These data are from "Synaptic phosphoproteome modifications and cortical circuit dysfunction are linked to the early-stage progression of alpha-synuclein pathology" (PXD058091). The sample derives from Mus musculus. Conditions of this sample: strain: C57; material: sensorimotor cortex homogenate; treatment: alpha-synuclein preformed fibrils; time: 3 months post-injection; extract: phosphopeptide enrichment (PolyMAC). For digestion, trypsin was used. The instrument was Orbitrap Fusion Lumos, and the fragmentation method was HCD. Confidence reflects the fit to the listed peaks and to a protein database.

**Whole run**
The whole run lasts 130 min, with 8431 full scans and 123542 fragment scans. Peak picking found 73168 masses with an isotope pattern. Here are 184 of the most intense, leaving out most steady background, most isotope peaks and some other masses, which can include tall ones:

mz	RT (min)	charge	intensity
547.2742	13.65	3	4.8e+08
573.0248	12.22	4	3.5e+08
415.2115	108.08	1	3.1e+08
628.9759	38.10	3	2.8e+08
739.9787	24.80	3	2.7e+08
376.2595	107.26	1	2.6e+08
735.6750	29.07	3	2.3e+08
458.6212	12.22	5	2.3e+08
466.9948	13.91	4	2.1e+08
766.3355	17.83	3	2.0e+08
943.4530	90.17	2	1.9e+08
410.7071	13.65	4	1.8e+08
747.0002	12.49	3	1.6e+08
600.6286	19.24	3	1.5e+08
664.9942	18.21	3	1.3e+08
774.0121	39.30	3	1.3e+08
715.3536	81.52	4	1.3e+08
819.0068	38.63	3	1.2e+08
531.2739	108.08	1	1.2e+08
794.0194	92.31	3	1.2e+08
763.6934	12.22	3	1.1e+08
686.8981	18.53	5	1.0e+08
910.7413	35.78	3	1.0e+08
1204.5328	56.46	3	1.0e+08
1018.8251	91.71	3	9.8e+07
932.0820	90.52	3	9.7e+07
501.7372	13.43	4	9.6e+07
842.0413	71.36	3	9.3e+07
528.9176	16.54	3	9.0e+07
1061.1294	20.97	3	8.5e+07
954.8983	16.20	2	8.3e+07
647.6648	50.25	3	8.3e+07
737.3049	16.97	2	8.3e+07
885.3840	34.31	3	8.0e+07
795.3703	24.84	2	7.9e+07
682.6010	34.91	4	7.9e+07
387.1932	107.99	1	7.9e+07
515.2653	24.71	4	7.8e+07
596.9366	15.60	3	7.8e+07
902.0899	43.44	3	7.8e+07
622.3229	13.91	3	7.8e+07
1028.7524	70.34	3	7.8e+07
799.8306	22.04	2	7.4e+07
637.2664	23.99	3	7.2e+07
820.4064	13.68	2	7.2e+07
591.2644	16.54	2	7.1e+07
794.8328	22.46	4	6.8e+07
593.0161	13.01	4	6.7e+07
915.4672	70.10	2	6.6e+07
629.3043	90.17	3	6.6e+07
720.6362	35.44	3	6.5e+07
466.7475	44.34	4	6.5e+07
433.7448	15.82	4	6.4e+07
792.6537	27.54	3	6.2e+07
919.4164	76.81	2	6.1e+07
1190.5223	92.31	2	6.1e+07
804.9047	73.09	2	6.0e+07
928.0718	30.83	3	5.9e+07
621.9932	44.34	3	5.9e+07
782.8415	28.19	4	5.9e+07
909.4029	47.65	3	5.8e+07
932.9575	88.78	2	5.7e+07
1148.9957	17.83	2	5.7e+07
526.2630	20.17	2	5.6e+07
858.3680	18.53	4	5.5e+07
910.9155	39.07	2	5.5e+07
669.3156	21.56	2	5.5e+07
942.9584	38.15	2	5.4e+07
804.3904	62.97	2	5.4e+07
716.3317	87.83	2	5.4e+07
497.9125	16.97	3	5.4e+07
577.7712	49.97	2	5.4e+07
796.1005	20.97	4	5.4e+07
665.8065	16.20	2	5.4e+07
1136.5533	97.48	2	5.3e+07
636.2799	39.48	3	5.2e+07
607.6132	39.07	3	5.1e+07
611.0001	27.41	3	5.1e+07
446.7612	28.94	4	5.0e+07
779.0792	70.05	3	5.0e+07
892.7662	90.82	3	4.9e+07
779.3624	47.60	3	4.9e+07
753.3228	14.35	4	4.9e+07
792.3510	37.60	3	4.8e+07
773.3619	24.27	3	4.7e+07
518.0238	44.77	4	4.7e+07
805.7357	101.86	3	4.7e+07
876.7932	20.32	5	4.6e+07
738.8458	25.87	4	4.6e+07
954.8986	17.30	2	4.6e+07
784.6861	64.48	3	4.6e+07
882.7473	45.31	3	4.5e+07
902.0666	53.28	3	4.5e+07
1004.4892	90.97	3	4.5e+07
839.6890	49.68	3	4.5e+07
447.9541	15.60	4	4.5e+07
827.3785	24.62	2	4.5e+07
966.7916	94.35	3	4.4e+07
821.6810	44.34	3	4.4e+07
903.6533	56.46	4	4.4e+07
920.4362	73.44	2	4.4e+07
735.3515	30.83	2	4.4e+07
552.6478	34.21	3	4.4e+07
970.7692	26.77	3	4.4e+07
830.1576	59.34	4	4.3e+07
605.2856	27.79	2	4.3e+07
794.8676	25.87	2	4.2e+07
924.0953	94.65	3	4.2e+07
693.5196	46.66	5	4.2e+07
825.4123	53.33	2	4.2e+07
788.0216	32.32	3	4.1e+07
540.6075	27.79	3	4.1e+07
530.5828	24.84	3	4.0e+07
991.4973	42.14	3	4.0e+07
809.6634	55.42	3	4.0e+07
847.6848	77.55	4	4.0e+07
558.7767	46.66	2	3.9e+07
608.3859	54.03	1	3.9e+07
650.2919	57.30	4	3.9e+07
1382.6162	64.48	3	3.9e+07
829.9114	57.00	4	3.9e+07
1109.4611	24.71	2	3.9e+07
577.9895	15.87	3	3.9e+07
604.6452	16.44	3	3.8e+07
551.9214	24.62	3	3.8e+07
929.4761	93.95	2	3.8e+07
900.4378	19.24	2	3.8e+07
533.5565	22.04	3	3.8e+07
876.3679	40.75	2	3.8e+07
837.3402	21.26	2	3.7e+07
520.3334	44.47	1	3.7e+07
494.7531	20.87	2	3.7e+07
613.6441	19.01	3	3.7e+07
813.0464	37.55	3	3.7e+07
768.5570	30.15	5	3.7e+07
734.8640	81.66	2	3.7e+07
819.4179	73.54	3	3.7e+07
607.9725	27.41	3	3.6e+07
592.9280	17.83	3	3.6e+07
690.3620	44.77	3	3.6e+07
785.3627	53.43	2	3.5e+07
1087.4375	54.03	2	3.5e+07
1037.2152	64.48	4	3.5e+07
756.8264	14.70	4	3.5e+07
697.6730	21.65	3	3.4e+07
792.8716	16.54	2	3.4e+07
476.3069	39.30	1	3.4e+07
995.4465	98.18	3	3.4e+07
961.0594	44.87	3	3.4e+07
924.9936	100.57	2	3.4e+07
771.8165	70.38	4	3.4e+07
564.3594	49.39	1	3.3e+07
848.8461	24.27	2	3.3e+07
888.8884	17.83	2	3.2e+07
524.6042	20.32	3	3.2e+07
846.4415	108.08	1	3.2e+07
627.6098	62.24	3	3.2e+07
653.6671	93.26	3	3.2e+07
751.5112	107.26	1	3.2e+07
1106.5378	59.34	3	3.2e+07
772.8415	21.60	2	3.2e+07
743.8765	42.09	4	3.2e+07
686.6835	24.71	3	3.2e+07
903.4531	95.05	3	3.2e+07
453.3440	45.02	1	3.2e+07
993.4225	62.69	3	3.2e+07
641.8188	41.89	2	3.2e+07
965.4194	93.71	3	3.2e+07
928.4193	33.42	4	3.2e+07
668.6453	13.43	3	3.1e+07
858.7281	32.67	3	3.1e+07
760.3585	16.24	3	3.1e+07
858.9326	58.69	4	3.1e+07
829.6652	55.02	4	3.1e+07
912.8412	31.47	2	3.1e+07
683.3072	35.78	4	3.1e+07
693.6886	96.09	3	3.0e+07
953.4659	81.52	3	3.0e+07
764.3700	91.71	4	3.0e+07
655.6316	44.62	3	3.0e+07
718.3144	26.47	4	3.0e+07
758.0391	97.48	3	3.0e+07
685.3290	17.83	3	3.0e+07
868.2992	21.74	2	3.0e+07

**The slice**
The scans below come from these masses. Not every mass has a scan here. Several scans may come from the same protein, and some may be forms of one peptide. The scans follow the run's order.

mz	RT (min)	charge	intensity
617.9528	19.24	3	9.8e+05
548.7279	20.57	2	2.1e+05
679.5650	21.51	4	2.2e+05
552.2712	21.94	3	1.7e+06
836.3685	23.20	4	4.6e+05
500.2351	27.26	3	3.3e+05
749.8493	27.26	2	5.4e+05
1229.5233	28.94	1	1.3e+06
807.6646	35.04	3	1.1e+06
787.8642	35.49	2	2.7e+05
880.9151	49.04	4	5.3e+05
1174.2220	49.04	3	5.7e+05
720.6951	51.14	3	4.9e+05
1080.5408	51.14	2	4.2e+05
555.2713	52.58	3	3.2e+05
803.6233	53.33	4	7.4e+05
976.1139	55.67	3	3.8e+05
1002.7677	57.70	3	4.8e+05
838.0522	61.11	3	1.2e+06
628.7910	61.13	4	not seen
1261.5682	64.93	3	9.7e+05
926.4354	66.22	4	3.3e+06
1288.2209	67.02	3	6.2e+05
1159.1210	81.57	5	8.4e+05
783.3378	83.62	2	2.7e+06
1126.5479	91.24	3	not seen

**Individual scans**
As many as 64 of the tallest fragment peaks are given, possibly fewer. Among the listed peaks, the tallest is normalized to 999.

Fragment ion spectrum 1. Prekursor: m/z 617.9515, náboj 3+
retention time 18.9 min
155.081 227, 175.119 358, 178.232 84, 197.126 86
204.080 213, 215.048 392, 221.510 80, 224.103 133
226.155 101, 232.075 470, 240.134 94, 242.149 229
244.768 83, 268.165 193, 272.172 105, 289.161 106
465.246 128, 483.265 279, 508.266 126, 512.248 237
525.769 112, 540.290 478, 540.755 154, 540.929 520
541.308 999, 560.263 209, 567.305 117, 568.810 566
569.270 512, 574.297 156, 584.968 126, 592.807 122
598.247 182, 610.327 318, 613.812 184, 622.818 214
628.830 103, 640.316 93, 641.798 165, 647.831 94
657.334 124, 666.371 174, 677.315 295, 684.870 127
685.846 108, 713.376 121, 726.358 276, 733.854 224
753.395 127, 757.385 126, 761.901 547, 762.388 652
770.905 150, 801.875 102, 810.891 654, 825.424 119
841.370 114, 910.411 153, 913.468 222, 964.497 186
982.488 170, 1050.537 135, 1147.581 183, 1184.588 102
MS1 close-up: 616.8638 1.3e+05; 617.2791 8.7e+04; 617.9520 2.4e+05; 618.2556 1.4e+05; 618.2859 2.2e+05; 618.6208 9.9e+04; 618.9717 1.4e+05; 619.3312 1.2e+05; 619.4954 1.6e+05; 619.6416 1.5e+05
Peak labels: 175.119 [y1+] | 541.308 [y5+] | 641.798 [y13++] | 677.315 [y14++] | 733.854 [y15++] | 810.891 [y17++] | 540.929 [y17+++] | 232.075 [b2+] | 610.327 [y6-H3PO4+] | 1184.588 [y13-H3PO4+] | 592.807 [y13-H3PO4++] | 684.870 [y15-H3PO4++] | 713.376 [y16-H3PO4++] | 761.901 [y17-H3PO4++] | 801.875 [y17-H2O++] | 204.080 [a2+] | 242.149 [internal GLA] | 268.165 [internal PGL]
Plausible peptides: {"AC[+57.0215]PGLAGSASGSKS[+79.9663]PPATR": 0.75, "AC[+57.0215]PGLAGSAS[+79.9663]GSKSPPATR": 0.05}
Source protein: Protein capicua homolog (Cic, Q924A2), if the peptide is right

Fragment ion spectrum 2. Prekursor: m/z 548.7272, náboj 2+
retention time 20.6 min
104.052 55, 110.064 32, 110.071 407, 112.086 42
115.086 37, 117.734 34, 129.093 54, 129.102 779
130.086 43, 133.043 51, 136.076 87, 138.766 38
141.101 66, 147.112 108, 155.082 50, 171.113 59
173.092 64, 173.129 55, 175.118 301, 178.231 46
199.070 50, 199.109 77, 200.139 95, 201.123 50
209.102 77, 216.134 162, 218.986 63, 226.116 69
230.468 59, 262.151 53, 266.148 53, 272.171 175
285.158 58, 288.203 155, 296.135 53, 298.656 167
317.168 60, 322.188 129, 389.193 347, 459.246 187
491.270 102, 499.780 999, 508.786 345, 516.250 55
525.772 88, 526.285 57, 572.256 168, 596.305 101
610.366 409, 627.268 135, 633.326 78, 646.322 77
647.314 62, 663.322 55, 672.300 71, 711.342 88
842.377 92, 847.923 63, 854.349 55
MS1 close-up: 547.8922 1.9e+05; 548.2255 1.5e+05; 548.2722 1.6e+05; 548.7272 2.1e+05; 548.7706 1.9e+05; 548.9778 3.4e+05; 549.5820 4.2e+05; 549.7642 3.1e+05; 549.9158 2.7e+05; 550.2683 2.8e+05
Peak labels: none
Plausible peptides: no reliable match

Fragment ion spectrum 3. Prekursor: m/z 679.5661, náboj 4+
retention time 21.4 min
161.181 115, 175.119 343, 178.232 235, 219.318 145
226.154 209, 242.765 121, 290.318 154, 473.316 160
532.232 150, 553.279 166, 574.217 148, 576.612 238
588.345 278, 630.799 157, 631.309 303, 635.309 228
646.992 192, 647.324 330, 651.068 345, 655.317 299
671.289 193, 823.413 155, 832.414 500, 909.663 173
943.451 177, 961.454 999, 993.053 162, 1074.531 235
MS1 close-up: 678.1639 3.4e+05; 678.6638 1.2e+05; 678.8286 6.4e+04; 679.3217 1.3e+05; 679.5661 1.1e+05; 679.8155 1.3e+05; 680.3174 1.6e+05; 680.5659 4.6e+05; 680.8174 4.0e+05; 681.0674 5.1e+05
Peak labels: 175.119 [y1+] | 473.316 [y4+] | 588.345 [y5+] | 832.414 [y7+] | 961.454 [y8+] | 1074.531 [y9+] | 226.154 [b2+] | 943.451 [y8-H2O+]
Plausible peptides: {"KPDGVKESTES[+79.9663]SNTTIEDEDVKAR": 0.20, "KPDGVKESTESS[+79.9663]NTTIEDEDVKAR": 0.20, "KPDGVKES[+79.9663]TESSNTTIEDEDVKAR": 0.20, "KPDGVKEST[+79.9663]ESSNTTIEDEDVKAR": 0.10}
Source protein: Calcium/calmodulin-dependent protein kinase type II subunit delta (Camk2d, Q6PHZ2), if the peptide is right

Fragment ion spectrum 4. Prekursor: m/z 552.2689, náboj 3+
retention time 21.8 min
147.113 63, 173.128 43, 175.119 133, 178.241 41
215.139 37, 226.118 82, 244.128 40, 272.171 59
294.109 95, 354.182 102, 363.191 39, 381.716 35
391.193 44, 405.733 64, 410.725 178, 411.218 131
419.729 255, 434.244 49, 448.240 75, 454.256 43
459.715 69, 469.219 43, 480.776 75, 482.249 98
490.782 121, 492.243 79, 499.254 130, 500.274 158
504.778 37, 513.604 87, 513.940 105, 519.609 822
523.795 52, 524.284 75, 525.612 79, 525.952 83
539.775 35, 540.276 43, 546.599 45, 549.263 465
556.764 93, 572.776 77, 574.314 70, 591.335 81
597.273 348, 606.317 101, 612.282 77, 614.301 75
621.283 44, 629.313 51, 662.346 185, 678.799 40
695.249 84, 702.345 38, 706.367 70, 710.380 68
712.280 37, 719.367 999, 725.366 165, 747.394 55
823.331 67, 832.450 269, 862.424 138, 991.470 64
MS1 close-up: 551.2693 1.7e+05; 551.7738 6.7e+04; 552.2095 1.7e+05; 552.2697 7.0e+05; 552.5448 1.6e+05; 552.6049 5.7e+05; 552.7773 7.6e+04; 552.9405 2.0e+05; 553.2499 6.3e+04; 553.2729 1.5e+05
Peak labels: 175.119 [y1+] | 391.193 [y3+] | 492.243 [y4+] | 549.263 [y5+] | 662.346 [y6+] | 719.367 [y7+] | 832.450 [y8+] | 480.776 [y9++] | 695.249 [b6+] | 702.345 [y7-NH3+] | 482.249 [b5-H3PO4+] | 597.273 [b6-H3PO4+] | 725.366 [b7-H3PO4+] | 363.191 [b7-H3PO4++] | 419.729 [b8-H3PO4++] | 459.715 [b8-H2O++] | 448.240 [b9-H3PO4++] | 504.778 [b10-H3PO4++] | 519.609 [prec-H3PO4+++] | 244.128 [internal DK]
Plausible peptides: {"RGQS[+79.9663]ADKLGLGTSER": 0.99}
Source protein: Microtubule-associated serine/threonine-protein kinase 3 (Mast3, Q3U214)

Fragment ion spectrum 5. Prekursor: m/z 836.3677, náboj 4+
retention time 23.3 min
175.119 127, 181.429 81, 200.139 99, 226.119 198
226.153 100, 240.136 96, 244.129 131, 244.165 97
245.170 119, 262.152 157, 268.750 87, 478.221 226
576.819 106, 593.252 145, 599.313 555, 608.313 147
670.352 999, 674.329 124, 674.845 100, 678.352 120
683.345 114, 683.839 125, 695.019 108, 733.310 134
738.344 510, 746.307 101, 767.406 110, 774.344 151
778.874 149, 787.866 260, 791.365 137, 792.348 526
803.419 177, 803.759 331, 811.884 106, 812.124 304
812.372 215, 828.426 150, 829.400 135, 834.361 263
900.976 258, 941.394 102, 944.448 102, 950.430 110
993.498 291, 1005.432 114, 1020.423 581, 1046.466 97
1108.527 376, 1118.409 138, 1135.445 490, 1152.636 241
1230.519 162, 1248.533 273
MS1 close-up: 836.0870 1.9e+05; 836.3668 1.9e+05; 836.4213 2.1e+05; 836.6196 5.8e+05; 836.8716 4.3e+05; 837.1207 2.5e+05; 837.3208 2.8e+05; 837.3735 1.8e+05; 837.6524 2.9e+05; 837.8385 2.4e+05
Peak labels: none
Plausible peptides: unknown

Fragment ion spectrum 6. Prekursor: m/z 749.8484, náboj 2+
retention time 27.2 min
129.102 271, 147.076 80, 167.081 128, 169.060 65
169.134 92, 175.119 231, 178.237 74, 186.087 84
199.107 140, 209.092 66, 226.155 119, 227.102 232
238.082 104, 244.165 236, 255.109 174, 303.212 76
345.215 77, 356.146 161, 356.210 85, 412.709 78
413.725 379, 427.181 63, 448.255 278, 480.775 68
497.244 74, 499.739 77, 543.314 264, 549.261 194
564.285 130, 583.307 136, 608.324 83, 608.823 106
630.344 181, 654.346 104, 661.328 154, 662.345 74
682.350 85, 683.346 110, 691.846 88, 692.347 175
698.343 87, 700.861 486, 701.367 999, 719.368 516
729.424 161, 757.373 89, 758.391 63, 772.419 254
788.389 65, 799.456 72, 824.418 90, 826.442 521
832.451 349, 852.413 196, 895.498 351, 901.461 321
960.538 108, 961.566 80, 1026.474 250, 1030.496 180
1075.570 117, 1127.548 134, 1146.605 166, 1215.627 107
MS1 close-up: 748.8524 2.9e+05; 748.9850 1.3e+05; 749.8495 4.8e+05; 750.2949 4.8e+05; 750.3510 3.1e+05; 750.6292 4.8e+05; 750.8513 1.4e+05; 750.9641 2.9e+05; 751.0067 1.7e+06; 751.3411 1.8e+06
Against scan 4, the neutral mass is about 156.10 Da lighter. Shared peaks include that scan's y1+, y5+, y6+, y7+, y8+ and y9++.
Peak labels: 175.119 [y1+] | 549.261 [y5+] | 662.345 [y6+] | 719.368 [y7+] | 832.451 [y8+] | 960.538 [y9+] | 480.775 [y9++] | 1075.570 [y10+] | 1146.605 [y11+] | 186.087 [b2+] | 1215.627 [y12-H3PO4+] | 608.324 [y12-H3PO4++] | 169.060 [b2-NH3+] | 255.109 [b3-H3PO4+] | 682.350 [b7-H3PO4+] | 700.861 [prec-H3PO4++] | 608.823 [y12-H3PO4++ 13C]
Plausible peptides: {"GQS[+79.9663]ADKLGLGTSER": 0.99}
Source protein: Microtubule-associated serine/threonine-protein kinase 3 (Mast3, Q3U214)

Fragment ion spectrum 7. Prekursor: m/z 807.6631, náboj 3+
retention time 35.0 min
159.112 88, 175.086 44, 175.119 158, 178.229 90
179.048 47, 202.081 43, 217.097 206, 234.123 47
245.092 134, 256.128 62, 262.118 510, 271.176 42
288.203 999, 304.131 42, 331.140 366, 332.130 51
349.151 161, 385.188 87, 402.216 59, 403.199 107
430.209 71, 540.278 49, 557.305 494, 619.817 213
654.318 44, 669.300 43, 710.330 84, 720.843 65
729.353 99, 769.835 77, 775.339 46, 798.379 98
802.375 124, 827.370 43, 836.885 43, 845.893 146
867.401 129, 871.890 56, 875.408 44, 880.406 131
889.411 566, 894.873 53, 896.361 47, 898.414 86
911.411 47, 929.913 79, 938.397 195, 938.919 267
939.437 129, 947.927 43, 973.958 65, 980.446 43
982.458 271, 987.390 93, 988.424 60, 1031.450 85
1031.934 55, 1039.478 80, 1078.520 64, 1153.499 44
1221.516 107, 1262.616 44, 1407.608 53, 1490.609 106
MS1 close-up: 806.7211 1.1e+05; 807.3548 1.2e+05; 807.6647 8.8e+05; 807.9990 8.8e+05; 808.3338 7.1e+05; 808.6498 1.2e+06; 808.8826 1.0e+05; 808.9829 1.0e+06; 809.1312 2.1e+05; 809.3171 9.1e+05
Peak labels: 175.119 [y1+] | 288.203 [y2+] | 557.305 [y5+] | 729.353 [y7+] | 987.390 [y17++] | 262.118 [b2+] | 349.151 [b3+] | 271.176 [y2-NH3+] | 540.278 [y5-NH3+] | 654.318 [y6-H2O+] | 798.379 [y8-H3PO4+] | 669.300 [y12-NH3++] | 769.835 [y14-H3PO4++] | 894.873 [y16-H3PO4++] | 938.397 [y17-H3PO4++] | 1031.450 [y19-H3PO4++] | 245.092 [b2-NH3+] | 331.140 [b3-H2O+] | 430.209 [b4-H2O+] | 234.123 [a2+] | 202.081 [internal NS]
Plausible peptides: {"FNSVSSYS[+79.9663]DSRKSS[+79.9663]GDGPDLR": 0.70, "FNSVSSYSDSRKS[+79.9663]S[+79.9663]GDGPDLR": 0.10, "FNSVSSYS[+79.9663]DSRKS[+79.9663]SGDGPDLR": 0.05, "FNSVSSYSDS[+79.9663]RKSS[+79.9663]GDGPDLR": 0.05}
Source protein: Nitric oxide synthase 1 (Nos1, Q9Z0J4)

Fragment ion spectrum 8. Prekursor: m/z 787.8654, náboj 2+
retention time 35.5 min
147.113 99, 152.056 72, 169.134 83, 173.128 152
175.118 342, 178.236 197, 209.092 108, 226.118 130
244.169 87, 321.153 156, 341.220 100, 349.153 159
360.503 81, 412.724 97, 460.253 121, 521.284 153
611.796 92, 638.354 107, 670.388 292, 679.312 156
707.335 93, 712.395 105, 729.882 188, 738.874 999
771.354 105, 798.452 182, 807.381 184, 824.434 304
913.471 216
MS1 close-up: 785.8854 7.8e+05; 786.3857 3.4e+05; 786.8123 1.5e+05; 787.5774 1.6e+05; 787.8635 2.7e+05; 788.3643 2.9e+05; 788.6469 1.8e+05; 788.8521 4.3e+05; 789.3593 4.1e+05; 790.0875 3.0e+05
Peak labels: 175.118 [y1+] | 460.253 [y4+] | 670.388 [y6+] | 798.452 [y7+] | 913.471 [y8+] | 521.284 [y9++] | 209.092 [b2+] | 349.153 [b4-H3PO4+] | 679.312 [b7-H3PO4+] | 738.874 [prec-H3PO4++] | 226.118 [internal QP]
Plausible peptides: {"[-17.0265]-QPS[+79.9663]ASKDQPLAVDR": 0.75, "[-17.0265]-QPSAS[+79.9663]KDQPLAVDR": 0.25}
Source protein: Nitric oxide synthase 1 (Nos1, Q9Z0J4)

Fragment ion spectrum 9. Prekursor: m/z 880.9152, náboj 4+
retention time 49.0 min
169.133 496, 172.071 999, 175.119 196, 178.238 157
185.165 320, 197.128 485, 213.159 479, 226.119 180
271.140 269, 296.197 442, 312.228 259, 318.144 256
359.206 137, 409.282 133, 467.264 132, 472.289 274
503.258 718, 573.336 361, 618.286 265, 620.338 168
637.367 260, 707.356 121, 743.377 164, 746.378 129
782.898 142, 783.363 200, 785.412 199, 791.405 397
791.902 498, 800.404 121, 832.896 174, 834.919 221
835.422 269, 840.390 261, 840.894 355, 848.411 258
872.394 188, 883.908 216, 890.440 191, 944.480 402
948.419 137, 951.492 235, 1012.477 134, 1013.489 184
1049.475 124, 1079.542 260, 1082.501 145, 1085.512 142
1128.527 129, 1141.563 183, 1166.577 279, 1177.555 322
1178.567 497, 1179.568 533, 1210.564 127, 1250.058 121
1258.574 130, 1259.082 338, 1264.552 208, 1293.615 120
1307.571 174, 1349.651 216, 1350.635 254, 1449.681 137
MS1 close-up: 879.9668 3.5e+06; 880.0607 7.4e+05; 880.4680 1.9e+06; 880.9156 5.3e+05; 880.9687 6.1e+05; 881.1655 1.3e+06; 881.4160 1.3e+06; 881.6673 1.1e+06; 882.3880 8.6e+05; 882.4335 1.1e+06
Peak labels: none
Plausible peptides: not identified

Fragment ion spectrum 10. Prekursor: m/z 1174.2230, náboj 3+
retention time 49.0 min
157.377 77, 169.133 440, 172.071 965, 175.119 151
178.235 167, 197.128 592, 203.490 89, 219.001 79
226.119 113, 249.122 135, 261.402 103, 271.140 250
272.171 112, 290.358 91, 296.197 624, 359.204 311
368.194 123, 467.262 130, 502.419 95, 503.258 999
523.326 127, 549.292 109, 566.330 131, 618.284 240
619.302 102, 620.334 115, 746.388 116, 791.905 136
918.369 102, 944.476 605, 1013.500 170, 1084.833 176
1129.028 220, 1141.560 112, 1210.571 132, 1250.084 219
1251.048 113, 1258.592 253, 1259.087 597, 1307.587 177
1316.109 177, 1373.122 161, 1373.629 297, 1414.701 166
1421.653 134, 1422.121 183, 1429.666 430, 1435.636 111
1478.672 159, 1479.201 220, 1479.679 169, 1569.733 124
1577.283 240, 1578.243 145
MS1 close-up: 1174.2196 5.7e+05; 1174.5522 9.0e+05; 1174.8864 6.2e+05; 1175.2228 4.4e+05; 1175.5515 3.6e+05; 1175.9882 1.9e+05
Peak labels: 175.119 [y1+] | 359.204 [y3+] | 503.258 [y5+] | 618.284 [y6+] | 746.388 [y7+] | 944.476 [y9+] | 1307.587 [y24++] | 172.071 [b2+] | 271.140 [b3+] | 368.194 [b4+] | 467.262 [b5+] | 566.330 [b6+] | 1141.560 [b22++] | 1013.500 [y10-H3PO4+] | 1258.592 [y24-H3PO4++] | 296.197 [internal VPV] | 523.326 [internal PVVLN] | 1259.087 [y24-H3PO4++ 13C]
Plausible peptides: {"GNVPVVLNNPYSENEQSPASGKQS[+79.9663]PTKN[+0.9840]GSPSR": 0.90}
Source protein: Nitric oxide synthase 1 (Nos1, Q9Z0J4)

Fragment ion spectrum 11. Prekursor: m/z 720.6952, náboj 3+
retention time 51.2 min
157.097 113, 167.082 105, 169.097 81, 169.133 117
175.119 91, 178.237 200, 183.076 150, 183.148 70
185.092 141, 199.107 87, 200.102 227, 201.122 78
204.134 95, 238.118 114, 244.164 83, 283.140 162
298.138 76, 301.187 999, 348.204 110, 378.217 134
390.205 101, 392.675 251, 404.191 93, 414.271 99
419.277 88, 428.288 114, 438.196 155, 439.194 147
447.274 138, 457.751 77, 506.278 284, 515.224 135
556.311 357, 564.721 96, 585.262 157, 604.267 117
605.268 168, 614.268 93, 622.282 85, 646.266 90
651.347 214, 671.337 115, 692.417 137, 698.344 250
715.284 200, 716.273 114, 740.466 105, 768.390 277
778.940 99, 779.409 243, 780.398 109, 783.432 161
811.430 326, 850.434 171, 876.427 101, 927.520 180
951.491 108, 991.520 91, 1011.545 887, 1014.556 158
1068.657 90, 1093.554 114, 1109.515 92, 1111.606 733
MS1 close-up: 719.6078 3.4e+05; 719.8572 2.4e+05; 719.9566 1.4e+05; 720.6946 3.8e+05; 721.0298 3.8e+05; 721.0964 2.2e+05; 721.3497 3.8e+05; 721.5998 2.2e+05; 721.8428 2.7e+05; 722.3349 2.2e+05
Peak labels: 204.134 [y2+] | 301.187 [y3+] | 414.271 [y4+] | 927.520 [y10+] | 1014.556 [y11+] | 1111.606 [y12+] | 556.311 [y12++] | 200.102 [b2+] | 183.076 [b2-NH3+] | 651.347 [b7-H3PO4+] | 779.409 [b8-H3PO4+] | 850.434 [b9-H3PO4+] | 951.491 [b10-H3PO4+]
Plausible peptides: {"AQSVS[+79.9663]PVQATPSGGSAQLLPGK": 0.75, "AQS[+79.9663]VSPVQATPSGGSAQLLPGK": 0.15}
Source protein: Protein capicua homolog (Cic, Q924A2)

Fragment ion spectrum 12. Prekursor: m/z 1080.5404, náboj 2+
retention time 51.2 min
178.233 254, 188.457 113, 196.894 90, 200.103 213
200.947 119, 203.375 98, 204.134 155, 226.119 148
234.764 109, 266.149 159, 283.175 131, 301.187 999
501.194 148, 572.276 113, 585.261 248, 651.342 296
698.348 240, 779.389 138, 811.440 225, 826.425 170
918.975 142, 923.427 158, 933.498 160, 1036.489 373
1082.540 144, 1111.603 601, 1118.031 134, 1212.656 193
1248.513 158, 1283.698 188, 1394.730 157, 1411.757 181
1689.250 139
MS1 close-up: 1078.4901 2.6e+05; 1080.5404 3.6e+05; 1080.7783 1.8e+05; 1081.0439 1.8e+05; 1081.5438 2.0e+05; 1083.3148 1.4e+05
Peak labels: 204.134 [y2+] | 301.187 [y3+] | 1111.603 [y12+] | 1212.656 [y13+] | 1283.698 [y14+] | 1411.757 [y15+] | 200.103 [b2+] | 283.175 [y3-H2O+] | 1394.730 [y15-NH3+] | 651.342 [b7-H3PO4+]
Plausible peptides: {"AQSVS[+79.9663]PVQATPSGGSAQLLPGK": 0.80, "AQS[+79.9663]VSPVQATPSGGSAQLLPGK": 0.10}
Source protein: Protein capicua homolog (Cic, Q924A2)

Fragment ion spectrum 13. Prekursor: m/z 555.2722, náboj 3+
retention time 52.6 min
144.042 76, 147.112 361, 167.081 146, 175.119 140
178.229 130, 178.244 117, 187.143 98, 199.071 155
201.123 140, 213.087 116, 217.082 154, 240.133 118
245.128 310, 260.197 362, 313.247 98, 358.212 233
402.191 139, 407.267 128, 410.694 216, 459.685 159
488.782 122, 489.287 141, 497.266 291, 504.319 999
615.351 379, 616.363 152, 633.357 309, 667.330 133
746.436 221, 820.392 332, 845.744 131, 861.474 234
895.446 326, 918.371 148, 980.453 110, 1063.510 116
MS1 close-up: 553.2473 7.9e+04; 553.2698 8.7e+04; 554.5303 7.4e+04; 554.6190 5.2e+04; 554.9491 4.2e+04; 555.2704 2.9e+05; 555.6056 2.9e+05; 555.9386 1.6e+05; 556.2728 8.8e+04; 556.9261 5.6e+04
Peak labels: 147.112 [y1+] | 260.197 [y2+] | 407.267 [y3+] | 504.319 [y4+] | 633.357 [y5+] | 861.474 [y7+] | 918.371 [b7+] | 459.685 [b7++] | 615.351 [y5-H2O+] | 489.287 [b4-H3PO4+] | 820.392 [b7-H3PO4+] | 410.694 [b7-H3PO4++] | 199.071 [internal DT-H2O] | 217.082 [internal DT] | 245.128 [internal PF] | 358.212 [internal PFL]
Plausible peptides: {"KKYS[+79.9663]DTDIEPFLK": 0.95}
Source protein: Cytoskeleton-associated protein 5 (Ckap5, A2AGT5)

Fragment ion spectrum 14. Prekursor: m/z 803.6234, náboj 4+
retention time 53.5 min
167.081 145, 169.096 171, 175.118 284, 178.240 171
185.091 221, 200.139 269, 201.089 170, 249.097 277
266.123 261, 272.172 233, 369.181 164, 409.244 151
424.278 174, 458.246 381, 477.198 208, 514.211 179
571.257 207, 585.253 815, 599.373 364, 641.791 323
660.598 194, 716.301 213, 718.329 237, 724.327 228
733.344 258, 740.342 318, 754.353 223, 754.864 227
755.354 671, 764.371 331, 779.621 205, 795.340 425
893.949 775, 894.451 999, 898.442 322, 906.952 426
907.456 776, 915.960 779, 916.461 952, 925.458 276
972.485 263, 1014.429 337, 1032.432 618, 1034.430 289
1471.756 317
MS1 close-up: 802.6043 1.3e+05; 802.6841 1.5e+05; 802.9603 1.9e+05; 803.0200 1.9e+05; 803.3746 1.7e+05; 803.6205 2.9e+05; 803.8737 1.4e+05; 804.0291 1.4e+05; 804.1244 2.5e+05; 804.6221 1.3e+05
Peak labels: 175.118 [y1+] | 272.172 [y2+] | 458.246 [y8++] | 266.123 [b2+] | 716.301 [b6+] | 1032.432 [b9+] | 585.253 [b10++] | 641.791 [b11++] | 898.442 [y8-NH3+] | 915.960 [y17-H3PO4++] | 972.485 [y18-H3PO4++] | 249.097 [b2-NH3+] | 1014.429 [b9-H2O+] | 916.461 [y17-H3PO4++ 13C]
Plausible peptides: {"HQETYGSTQHLPYS[+79.9663]EVVTSAPGTMTRPR with an M+1 precursor": 0.55, "HQETYGSTQHLPYSEVVTS[+79.9663]APGTMTRPR with an M+1 precursor": 0.15, "HQETYGSTQHLPYSEVVT[+79.9663]SAPGTMTRPR with an M+1 precursor": 0.15}
Source protein: RIKEN cDNA D430041D05 gene (D430041D05Rik, A0A2R8VKG2)

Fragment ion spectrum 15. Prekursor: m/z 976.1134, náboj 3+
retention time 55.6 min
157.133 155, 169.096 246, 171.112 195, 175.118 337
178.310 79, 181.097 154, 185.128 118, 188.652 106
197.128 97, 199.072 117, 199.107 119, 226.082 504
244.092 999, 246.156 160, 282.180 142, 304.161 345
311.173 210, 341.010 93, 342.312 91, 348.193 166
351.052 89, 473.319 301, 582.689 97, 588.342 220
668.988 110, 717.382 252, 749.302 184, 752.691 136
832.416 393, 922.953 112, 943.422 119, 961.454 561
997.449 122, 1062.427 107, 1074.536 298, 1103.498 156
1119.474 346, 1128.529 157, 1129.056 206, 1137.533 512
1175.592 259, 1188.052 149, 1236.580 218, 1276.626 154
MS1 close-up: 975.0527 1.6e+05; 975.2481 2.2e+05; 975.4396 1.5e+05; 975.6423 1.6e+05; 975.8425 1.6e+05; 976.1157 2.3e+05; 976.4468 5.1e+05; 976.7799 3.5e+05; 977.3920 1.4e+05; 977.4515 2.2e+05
Peak labels: 175.118 [y1+] | 246.156 [y2+] | 473.319 [y4+] | 588.342 [y5+] | 717.382 [y6+] | 832.416 [y7+] | 961.454 [y8+] | 1074.536 [y9+] | 1175.592 [y10+] | 1276.626 [y11+] | 244.092 [b2+] | 1137.533 [y21-H3PO4++] | 1188.052 [y22-H3PO4++] | 1236.580 [y23-H3PO4++] | 226.082 [b2-H2O+] | 157.133 [internal AL-CO] | 169.096 [internal PA] | 171.112 [internal PT-CO] | 181.097 [internal PT-H2O] | 185.128 [internal AL] | 199.107 [internal PT] | 282.180 [internal PAL]
Plausible peptides: {"ENIPTPALESTES[+79.9663]SNTTIEDEDVKAR": 0.30, "ENIPTPALES[+79.9663]TESSNTTIEDEDVKAR": 0.25, "ENIPTPALESTESS[+79.9663]NTTIEDEDVKAR": 0.20, "ENIPTPALEST[+79.9663]ESSNTTIEDEDVKAR": 0.15}
Source protein: a variant or close relative of Calcium/calmodulin-dependent protein kinase type II subunit delta (Camk2d, Q6PHZ2)

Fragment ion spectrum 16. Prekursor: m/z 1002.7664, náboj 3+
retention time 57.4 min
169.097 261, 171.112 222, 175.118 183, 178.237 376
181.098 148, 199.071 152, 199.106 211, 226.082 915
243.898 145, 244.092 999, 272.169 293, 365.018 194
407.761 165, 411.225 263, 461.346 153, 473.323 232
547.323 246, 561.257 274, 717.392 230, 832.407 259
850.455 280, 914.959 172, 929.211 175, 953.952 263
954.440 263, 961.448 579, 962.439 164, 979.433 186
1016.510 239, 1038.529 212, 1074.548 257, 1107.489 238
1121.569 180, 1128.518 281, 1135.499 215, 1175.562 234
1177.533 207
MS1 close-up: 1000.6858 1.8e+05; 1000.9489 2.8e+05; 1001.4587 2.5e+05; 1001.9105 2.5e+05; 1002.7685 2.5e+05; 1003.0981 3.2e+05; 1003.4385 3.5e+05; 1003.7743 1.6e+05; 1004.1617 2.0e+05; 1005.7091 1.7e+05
Peak labels: 175.118 [y1+] | 473.323 [y4+] | 717.392 [y6+] | 832.407 [y7+] | 961.448 [y8+] | 1074.548 [y9+] | 244.092 [b2+] | 1177.533 [y21-H2O++] | 226.082 [b2-H2O+] | 411.225 [internal PALE]
Plausible peptides: {"ENIPT[+79.9663]PALESTES[+79.9663]SNTTIEDEDVKAR": 0.15, "ENIPT[+79.9663]PALESTESS[+79.9663]NTTIEDEDVKAR": 0.15, "ENIPT[+79.9663]PALES[+79.9663]TESSNTTIEDEDVKAR": 0.10, "ENIPT[+79.9663]PALEST[+79.9663]ESSNTTIEDEDVKAR": 0.05}
Source protein: a variant or close relative of Calcium/calmodulin-dependent protein kinase type II subunit delta (Camk2d, Q6PHZ2), if the peptide is right

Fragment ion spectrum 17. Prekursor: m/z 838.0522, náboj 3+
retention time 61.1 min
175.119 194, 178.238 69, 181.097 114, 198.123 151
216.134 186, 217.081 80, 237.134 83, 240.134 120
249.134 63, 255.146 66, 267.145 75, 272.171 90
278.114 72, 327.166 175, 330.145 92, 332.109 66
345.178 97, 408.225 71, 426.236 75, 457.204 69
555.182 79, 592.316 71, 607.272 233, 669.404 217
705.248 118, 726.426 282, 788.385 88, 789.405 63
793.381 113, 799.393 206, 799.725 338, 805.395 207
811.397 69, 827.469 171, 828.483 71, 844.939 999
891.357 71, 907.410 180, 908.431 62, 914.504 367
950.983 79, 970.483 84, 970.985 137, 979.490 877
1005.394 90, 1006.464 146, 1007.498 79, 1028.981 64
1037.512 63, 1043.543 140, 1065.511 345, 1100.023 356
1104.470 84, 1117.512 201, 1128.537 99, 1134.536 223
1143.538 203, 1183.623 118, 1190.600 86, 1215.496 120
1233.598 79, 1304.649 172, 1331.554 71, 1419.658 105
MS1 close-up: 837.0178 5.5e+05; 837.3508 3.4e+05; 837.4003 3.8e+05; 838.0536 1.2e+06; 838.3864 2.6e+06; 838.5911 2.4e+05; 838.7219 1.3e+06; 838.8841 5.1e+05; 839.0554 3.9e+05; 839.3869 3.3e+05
Peak labels: 175.119 [y1+] | 669.404 [y6+] | 726.426 [y7+] | 827.469 [y8+] | 914.504 [y9+] | 1043.543 [y10+] | 1190.600 [y11+] | 1304.649 [y12+] | 788.385 [y14++] | 844.939 [y15++] | 950.983 [y17++] | 979.490 [y18++] | 1065.511 [y20++] | 216.134 [b2+] | 555.182 [b5+] | 970.483 [y18-H2O++] | 970.985 [y18-NH3++] | 1100.023 [y21-H3PO4++] | 1143.538 [y22-H3PO4++] | 198.123 [b2-H2O+] | 457.204 [b5-H3PO4+] | 805.395 [prec-H3PO4+++] | 217.081 [internal ES]
Plausible peptides: {"KSS[+79.9663]GDGPDLRDNFESTGPLANVR": 0.95}
Source protein: Nitric oxide synthase 1 (Nos1, Q9Z0J4)

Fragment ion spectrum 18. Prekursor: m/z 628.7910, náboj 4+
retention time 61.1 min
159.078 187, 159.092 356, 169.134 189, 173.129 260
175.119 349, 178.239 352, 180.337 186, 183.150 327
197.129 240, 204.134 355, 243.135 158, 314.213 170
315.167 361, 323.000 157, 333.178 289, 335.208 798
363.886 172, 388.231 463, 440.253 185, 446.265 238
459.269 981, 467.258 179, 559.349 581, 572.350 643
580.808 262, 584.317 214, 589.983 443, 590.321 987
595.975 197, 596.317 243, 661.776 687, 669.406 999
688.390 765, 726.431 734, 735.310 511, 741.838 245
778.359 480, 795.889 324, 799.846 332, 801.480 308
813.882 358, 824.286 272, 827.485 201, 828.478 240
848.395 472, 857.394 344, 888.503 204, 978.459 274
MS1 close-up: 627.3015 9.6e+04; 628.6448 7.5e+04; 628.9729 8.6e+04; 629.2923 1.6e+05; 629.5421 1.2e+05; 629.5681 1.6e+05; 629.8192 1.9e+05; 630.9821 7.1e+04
The same neutral mass as scan 17, at another charge and at about the same time. A modification may sit on another residue here, which would move the fragments between the two sites. The peaks in common include that scan's y1+, y6+, y7+ and y8+.
Peak labels: 175.119 [y1+] | 388.231 [y3+] | 459.269 [y4+] | 572.350 [y5+] | 669.406 [y6+] | 335.208 [y6++] | 726.431 [y7+] | 827.485 [y8+] | 824.286 [b8+] | 661.776 [b12++] | 735.310 [b13++] | 978.459 [b19-H3PO4++]
Plausible peptides: {"KS[+79.9663]SGDGPDLRDNFESTGPLANVR": 0.55, "KSS[+79.9663]GDGPDLRDNFESTGPLANVR": 0.35}
Source protein: Nitric oxide synthase 1 (Nos1, Q9Z0J4)
Probable second peptide in the scan: WNTEDKVSHVSTGGGASLELLEGK, 4+, precursor 629.32. Ions: 204.134 [y2+] | 333.178 [y3+] | 446.265 [y4+] | 559.349 [y5+] | 688.390 [y6+] | 801.480 [y7+] | 888.503 [y8+]

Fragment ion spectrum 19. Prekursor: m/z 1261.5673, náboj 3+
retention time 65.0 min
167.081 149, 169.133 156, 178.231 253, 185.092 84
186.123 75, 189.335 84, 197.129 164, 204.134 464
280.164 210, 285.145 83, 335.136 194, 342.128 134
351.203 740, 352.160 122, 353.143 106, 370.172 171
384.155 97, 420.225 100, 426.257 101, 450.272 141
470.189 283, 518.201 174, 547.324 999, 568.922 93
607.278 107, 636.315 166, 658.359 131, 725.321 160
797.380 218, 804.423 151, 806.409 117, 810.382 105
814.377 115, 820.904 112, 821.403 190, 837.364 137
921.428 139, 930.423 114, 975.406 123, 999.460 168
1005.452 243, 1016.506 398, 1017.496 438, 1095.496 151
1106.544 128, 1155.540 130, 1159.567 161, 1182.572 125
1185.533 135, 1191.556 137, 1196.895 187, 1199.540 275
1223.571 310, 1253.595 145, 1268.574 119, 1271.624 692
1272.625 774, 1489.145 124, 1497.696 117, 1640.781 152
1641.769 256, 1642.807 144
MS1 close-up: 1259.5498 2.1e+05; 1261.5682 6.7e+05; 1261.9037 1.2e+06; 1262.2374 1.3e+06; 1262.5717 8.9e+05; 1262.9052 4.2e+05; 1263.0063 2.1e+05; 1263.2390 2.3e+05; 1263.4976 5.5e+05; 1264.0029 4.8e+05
Peak labels: 204.134 [y2+] | 351.203 [y3+] | 450.272 [y4+] | 547.324 [y5+] | 804.423 [y7+] | 1016.506 [y9+] | 1271.624 [y12+] | 636.315 [y12++] | 1640.781 [y16+] | 820.904 [y16++] | 1199.540 [y33+++] | 186.123 [y2-H2O+] | 658.359 [y6-NH3+] | 353.143 [b4-H3PO4+] | 342.128 [internal PDE] | 370.172 [internal PGSQ] | 470.189 [internal PDEQ] | 821.403 [y16++ 13C] | 1272.625 [y12+ 13C]
Plausible peptides: {"EGS[+79.9663]PLKEESLAREDS[+79.9663]PLGSPGSQPGTPDEQPVFGK": 0.40, "EGS[+79.9663]PLKEESLAREDSPLGS[+79.9663]PGSQPGTPDEQPVFGK": 0.20, "EGSPLKEESLAREDS[+79.9663]PLGS[+79.9663]PGSQPGTPDEQPVFGK": 0.10, "EGS[+79.9663]PLKEES[+79.9663]LAREDSPLGSPGSQPGTPDEQPVFGK": 0.10}
Source protein: Ermin (Ermn, Q5EBJ4), if the peptide is right

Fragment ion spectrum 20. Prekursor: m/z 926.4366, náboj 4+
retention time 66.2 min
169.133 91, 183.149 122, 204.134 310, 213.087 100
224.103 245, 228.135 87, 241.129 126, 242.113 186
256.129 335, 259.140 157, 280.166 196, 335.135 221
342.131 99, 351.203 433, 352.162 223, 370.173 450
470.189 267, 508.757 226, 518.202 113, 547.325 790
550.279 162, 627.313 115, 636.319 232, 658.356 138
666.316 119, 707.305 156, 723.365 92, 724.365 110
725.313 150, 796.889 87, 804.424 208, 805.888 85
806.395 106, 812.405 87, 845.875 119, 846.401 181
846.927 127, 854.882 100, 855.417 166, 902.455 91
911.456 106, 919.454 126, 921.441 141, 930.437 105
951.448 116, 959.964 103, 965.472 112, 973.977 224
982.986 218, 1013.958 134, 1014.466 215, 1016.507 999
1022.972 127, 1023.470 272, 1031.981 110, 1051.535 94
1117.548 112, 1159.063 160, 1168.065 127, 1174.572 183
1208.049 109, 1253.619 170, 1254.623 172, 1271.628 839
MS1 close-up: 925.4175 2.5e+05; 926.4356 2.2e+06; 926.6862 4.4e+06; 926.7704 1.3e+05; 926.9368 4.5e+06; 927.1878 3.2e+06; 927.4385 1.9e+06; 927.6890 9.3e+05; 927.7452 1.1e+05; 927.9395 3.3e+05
Peak labels: 204.134 [y2+] | 351.203 [y3+] | 547.325 [y5+] | 804.424 [y7+] | 919.454 [y8+] | 1016.507 [y9+] | 508.757 [y9++] | 1117.548 [y10+] | 1174.572 [y11+] | 1271.628 [y12+] | 636.319 [y12++] | 854.882 [b15++] | 1031.981 [b19++] | 658.356 [y6-NH3+] | 550.279 [y10-H2O++] | 1253.619 [y12-H2O+] | 627.313 [y12-H2O++] | 855.417 [y17-H2O++] | 723.365 [b7-H3PO4+] | 805.888 [b15-H3PO4++] | 845.875 [b15-H2O++] | 982.986 [b19-H3PO4++] | 1022.972 [b19-H2O++] | 1208.049 [b23-NH3++] | 213.087 [internal PD] | 224.103 [internal GSP-H2O] | 242.113 [internal GSP] | 256.129 [internal PGT] | 342.131 [internal PDE] | 370.173 [internal PGSQ] | 470.189 [internal PDEQ] | 806.395 [b15-H3PO4++ 13C] | 1023.470 [b19-H2O++ 13C] | 1254.623 [y12-H2O+ 13C]
Plausible peptides: {"EGS[+79.9663]PLKEESLAREDSPLGSPGSQPGTPDEQPVFGK": 0.60, "EGSPLKEES[+79.9663]LAREDSPLGSPGSQPGTPDEQPVFGK": 0.15, "EGSPLKEESLAREDS[+79.9663]PLGSPGSQPGTPDEQPVFGK": 0.15}
Source protein: Ermin (Ermn, Q5EBJ4)

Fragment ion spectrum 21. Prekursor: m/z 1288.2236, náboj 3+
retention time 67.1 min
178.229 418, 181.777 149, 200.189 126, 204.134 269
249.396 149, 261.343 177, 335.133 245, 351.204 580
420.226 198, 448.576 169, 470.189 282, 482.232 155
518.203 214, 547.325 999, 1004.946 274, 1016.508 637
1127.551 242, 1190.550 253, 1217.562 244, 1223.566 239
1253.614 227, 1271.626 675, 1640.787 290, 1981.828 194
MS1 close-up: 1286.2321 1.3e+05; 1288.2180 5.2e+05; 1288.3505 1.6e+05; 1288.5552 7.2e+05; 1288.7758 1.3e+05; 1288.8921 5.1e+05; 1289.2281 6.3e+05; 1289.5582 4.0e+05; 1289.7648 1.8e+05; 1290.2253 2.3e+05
Peak labels: 204.134 [y2+] | 351.204 [y3+] | 547.325 [y5+] | 1016.508 [y9+] | 1271.626 [y12+] | 1640.787 [y16+] | 1253.614 [y12-H2O+] | 1981.828 [b17-NH3+] | 470.189 [internal PDEQ]
Plausible peptides: {"EGS[+79.9663]PLKEESLAREDS[+79.9663]PLGS[+79.9663]PGSQPGTPDEQPVFGK": 0.30, "EGS[+79.9663]PLKEES[+79.9663]LAREDS[+79.9663]PLGSPGSQPGTPDEQPVFGK": 0.10, "EGSPLKEES[+79.9663]LAREDS[+79.9663]PLGS[+79.9663]PGSQPGTPDEQPVFGK": 0.05, "EGS[+79.9663]PLKEES[+79.9663]LAREDSPLGS[+79.9663]PGSQPGTPDEQPVFGK": 0.05}
Source protein: Ermin (Ermn, Q5EBJ4), if the peptide is right

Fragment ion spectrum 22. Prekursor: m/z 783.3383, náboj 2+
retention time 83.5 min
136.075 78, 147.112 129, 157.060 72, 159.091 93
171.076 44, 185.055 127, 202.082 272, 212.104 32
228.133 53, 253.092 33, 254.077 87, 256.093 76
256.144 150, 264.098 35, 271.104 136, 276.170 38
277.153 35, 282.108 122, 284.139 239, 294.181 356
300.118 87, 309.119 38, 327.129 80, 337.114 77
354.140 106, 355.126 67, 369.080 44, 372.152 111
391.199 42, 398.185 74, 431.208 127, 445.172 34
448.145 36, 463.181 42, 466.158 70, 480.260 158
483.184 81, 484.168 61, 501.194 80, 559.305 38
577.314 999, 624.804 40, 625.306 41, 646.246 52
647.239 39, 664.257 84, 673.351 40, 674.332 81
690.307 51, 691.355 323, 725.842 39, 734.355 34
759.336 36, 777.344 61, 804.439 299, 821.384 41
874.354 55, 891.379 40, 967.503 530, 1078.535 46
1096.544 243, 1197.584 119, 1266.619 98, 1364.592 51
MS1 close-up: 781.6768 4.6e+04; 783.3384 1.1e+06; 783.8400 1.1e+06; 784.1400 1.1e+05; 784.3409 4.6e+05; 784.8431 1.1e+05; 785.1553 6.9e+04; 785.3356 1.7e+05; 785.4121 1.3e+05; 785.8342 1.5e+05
Peak labels: 147.112 [y1+] | 294.181 [y2+] | 480.260 [y3+] | 577.314 [y4+] | 691.355 [y5+] | 804.439 [y6+] | 967.503 [y7+] | 1096.544 [y8+] | 1197.584 [y9+] | 1364.592 [y10+] | 202.082 [b2+] | 369.080 [b3+] | 276.170 [y2-H2O+] | 277.153 [y2-NH3+] | 559.305 [y4-H2O+] | 674.332 [y5-NH3+] | 1078.535 [y8-H2O+] | 1266.619 [y10-H3PO4+] | 185.055 [b2-NH3+] | 271.104 [b3-H3PO4+] | 372.152 [b4-H3PO4+] | 501.194 [b5-H3PO4+] | 664.257 [b6-H3PO4+] | 777.344 [b7-H3PO4+] | 891.379 [b8-H3PO4+] | 734.355 [prec-H3PO4++] | 212.104 [internal NP] | 228.133 [internal LN] | 256.144 [internal PW-CO] | 284.139 [internal PW] | 391.199 [internal YLN] | 398.185 [internal NPW] | 431.208 [internal PWF] | 136.075 [imm Y] | 159.091 [imm W]
Plausible peptides: {"SNS[+79.9663]TEYLNPWFK": 0.99}
Source protein: Isoform 8 of Disintegrin and metalloproteinase domain-containing protein 22 (Adam22, Q9R1V6-10) (or a close relative)

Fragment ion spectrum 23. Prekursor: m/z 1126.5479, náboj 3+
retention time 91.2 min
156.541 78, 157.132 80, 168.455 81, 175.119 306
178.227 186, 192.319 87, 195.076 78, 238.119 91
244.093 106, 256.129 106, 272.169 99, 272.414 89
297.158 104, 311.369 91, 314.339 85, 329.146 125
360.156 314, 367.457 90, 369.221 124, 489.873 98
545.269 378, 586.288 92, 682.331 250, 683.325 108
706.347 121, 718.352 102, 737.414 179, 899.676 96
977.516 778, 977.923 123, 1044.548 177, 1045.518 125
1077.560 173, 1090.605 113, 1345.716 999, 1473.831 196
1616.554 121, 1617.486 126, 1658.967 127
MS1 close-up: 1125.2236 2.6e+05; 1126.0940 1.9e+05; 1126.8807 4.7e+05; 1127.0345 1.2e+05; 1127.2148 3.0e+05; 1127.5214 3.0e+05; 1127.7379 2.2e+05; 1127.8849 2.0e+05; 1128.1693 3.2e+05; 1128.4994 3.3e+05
Peak labels: 175.119 [y1+] | 545.269 [y5+] | 682.331 [y6+] | 977.516 [y9+] | 1090.605 [y10+] | 1345.716 [y13+] | 1473.831 [y14+] | 737.414 [y14++] | 329.146 [b4+] | 360.156 [y3-NH3+] | 238.119 [internal PSA-H2O] | 256.129 [internal PSA]
Plausible peptides: {"AAADPFDTS[+79.9663]SGS[+79.9663]VQLIAIKPSALPVVHPASDR": 0.20, "AAADPFDTS[+79.9663]S[+79.9663]GSVQLIAIKPSALPVVHPASDR": 0.20, "AAADPFDTSS[+79.9663]GS[+79.9663]VQLIAIKPSALPVVHPASDR": 0.15, "AAADPFDT[+79.9663]SSGS[+79.9663]VQLIAIKPSALPVVHPASDR": 0.10}
Source protein: RIKEN cDNA D430041D05 gene (D430041D05Rik, A0A2R8VKG2), if the peptide is right

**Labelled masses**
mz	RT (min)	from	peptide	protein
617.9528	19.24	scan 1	AC[+57.0215]PGLAGSASGSKS[+79.9663]PPATR (uncertain)	Cic, if the peptide is right
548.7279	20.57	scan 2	unknown	-
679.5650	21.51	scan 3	KPDGVKESTES[+79.9663]SNTTIEDEDVKAR (only a guess)	Camk2d, if the peptide is right
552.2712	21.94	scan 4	RGQS[+79.9663]ADKLGLGTSER	Mast3
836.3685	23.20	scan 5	unknown	-
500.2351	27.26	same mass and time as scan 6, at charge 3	GQS[+79.9663]ADKLGLGTSER	Mast3
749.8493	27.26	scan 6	GQS[+79.9663]ADKLGLGTSER	Mast3
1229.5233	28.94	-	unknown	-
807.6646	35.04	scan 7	FNSVSSYS[+79.9663]DSRKSS[+79.9663]GDGPDLR (site uncertain)	Nos1
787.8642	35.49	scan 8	[-17.0265]-QPS[+79.9663]ASKDQPLAVDR (site uncertain)	Nos1
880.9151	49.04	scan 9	unknown	-
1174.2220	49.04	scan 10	GNVPVVLNNPYSENEQSPASGKQS[+79.9663]PTKN[+0.9840]GSPSR	Nos1
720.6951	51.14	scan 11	AQSVS[+79.9663]PVQATPSGGSAQLLPGK (site uncertain)	Cic
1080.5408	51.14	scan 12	AQSVS[+79.9663]PVQATPSGGSAQLLPGK (site uncertain)	Cic
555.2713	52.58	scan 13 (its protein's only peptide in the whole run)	KKYS[+79.9663]DTDIEPFLK	Ckap5 (rests on one peptide)
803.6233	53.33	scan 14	HQETYGSTQHLPYS[+79.9663]EVVTSAPGTMTRPR with an M+1 precursor (site uncertain)	RIKEN cDNA D430041D05 gene (A0A2R8VKG2)
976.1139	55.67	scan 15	ENIPTPALESTES[+79.9663]SNTTIEDEDVKAR (site uncertain)	a variant or close relative of Camk2d
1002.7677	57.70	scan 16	ENIPT[+79.9663]PALESTES[+79.9663]SNTTIEDEDVKAR (only a guess)	a variant or close relative of Camk2d, if the peptide is right
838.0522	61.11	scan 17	KSS[+79.9663]GDGPDLRDNFESTGPLANVR	Nos1
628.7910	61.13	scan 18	KS[+79.9663]SGDGPDLRDNFESTGPLANVR (site uncertain)	Nos1
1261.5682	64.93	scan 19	EGS[+79.9663]PLKEESLAREDS[+79.9663]PLGSPGSQPGTPDEQPVFGK (only a guess)	Ermn, if the peptide is right
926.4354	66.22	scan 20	EGS[+79.9663]PLKEESLAREDSPLGSPGSQPGTPDEQPVFGK (site uncertain)	Ermn
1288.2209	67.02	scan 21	EGS[+79.9663]PLKEESLAREDS[+79.9663]PLGS[+79.9663]PGSQPGTPDEQPVFGK (only a guess)	Ermn, if the peptide is right
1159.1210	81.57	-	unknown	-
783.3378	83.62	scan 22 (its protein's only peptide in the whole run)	SNS[+79.9663]TEYLNPWFK	Adam22 (or a close relative) (rests on one peptide)
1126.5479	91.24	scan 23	AAADPFDTS[+79.9663]SGS[+79.9663]VQLIAIKPSALPVVHPASDR (only a guess)	RIKEN cDNA D430041D05 gene (A0A2R8VKG2), if the peptide is right

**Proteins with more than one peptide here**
- Scans 4 and 6: 2 peptides of Microtubule-associated serine/threonine-protein kinase 3 (Mast3, Q3U214). These scans cover residues 1234-1248 of its 1321 residues.
- Scans 7, 8, 10, 17 and 18: 4 peptides of Nitric oxide synthase 1 (Nos1, Q9Z0J4). These scans cover residues 138-151, 264-296 and 845-878 of its 1429 residues.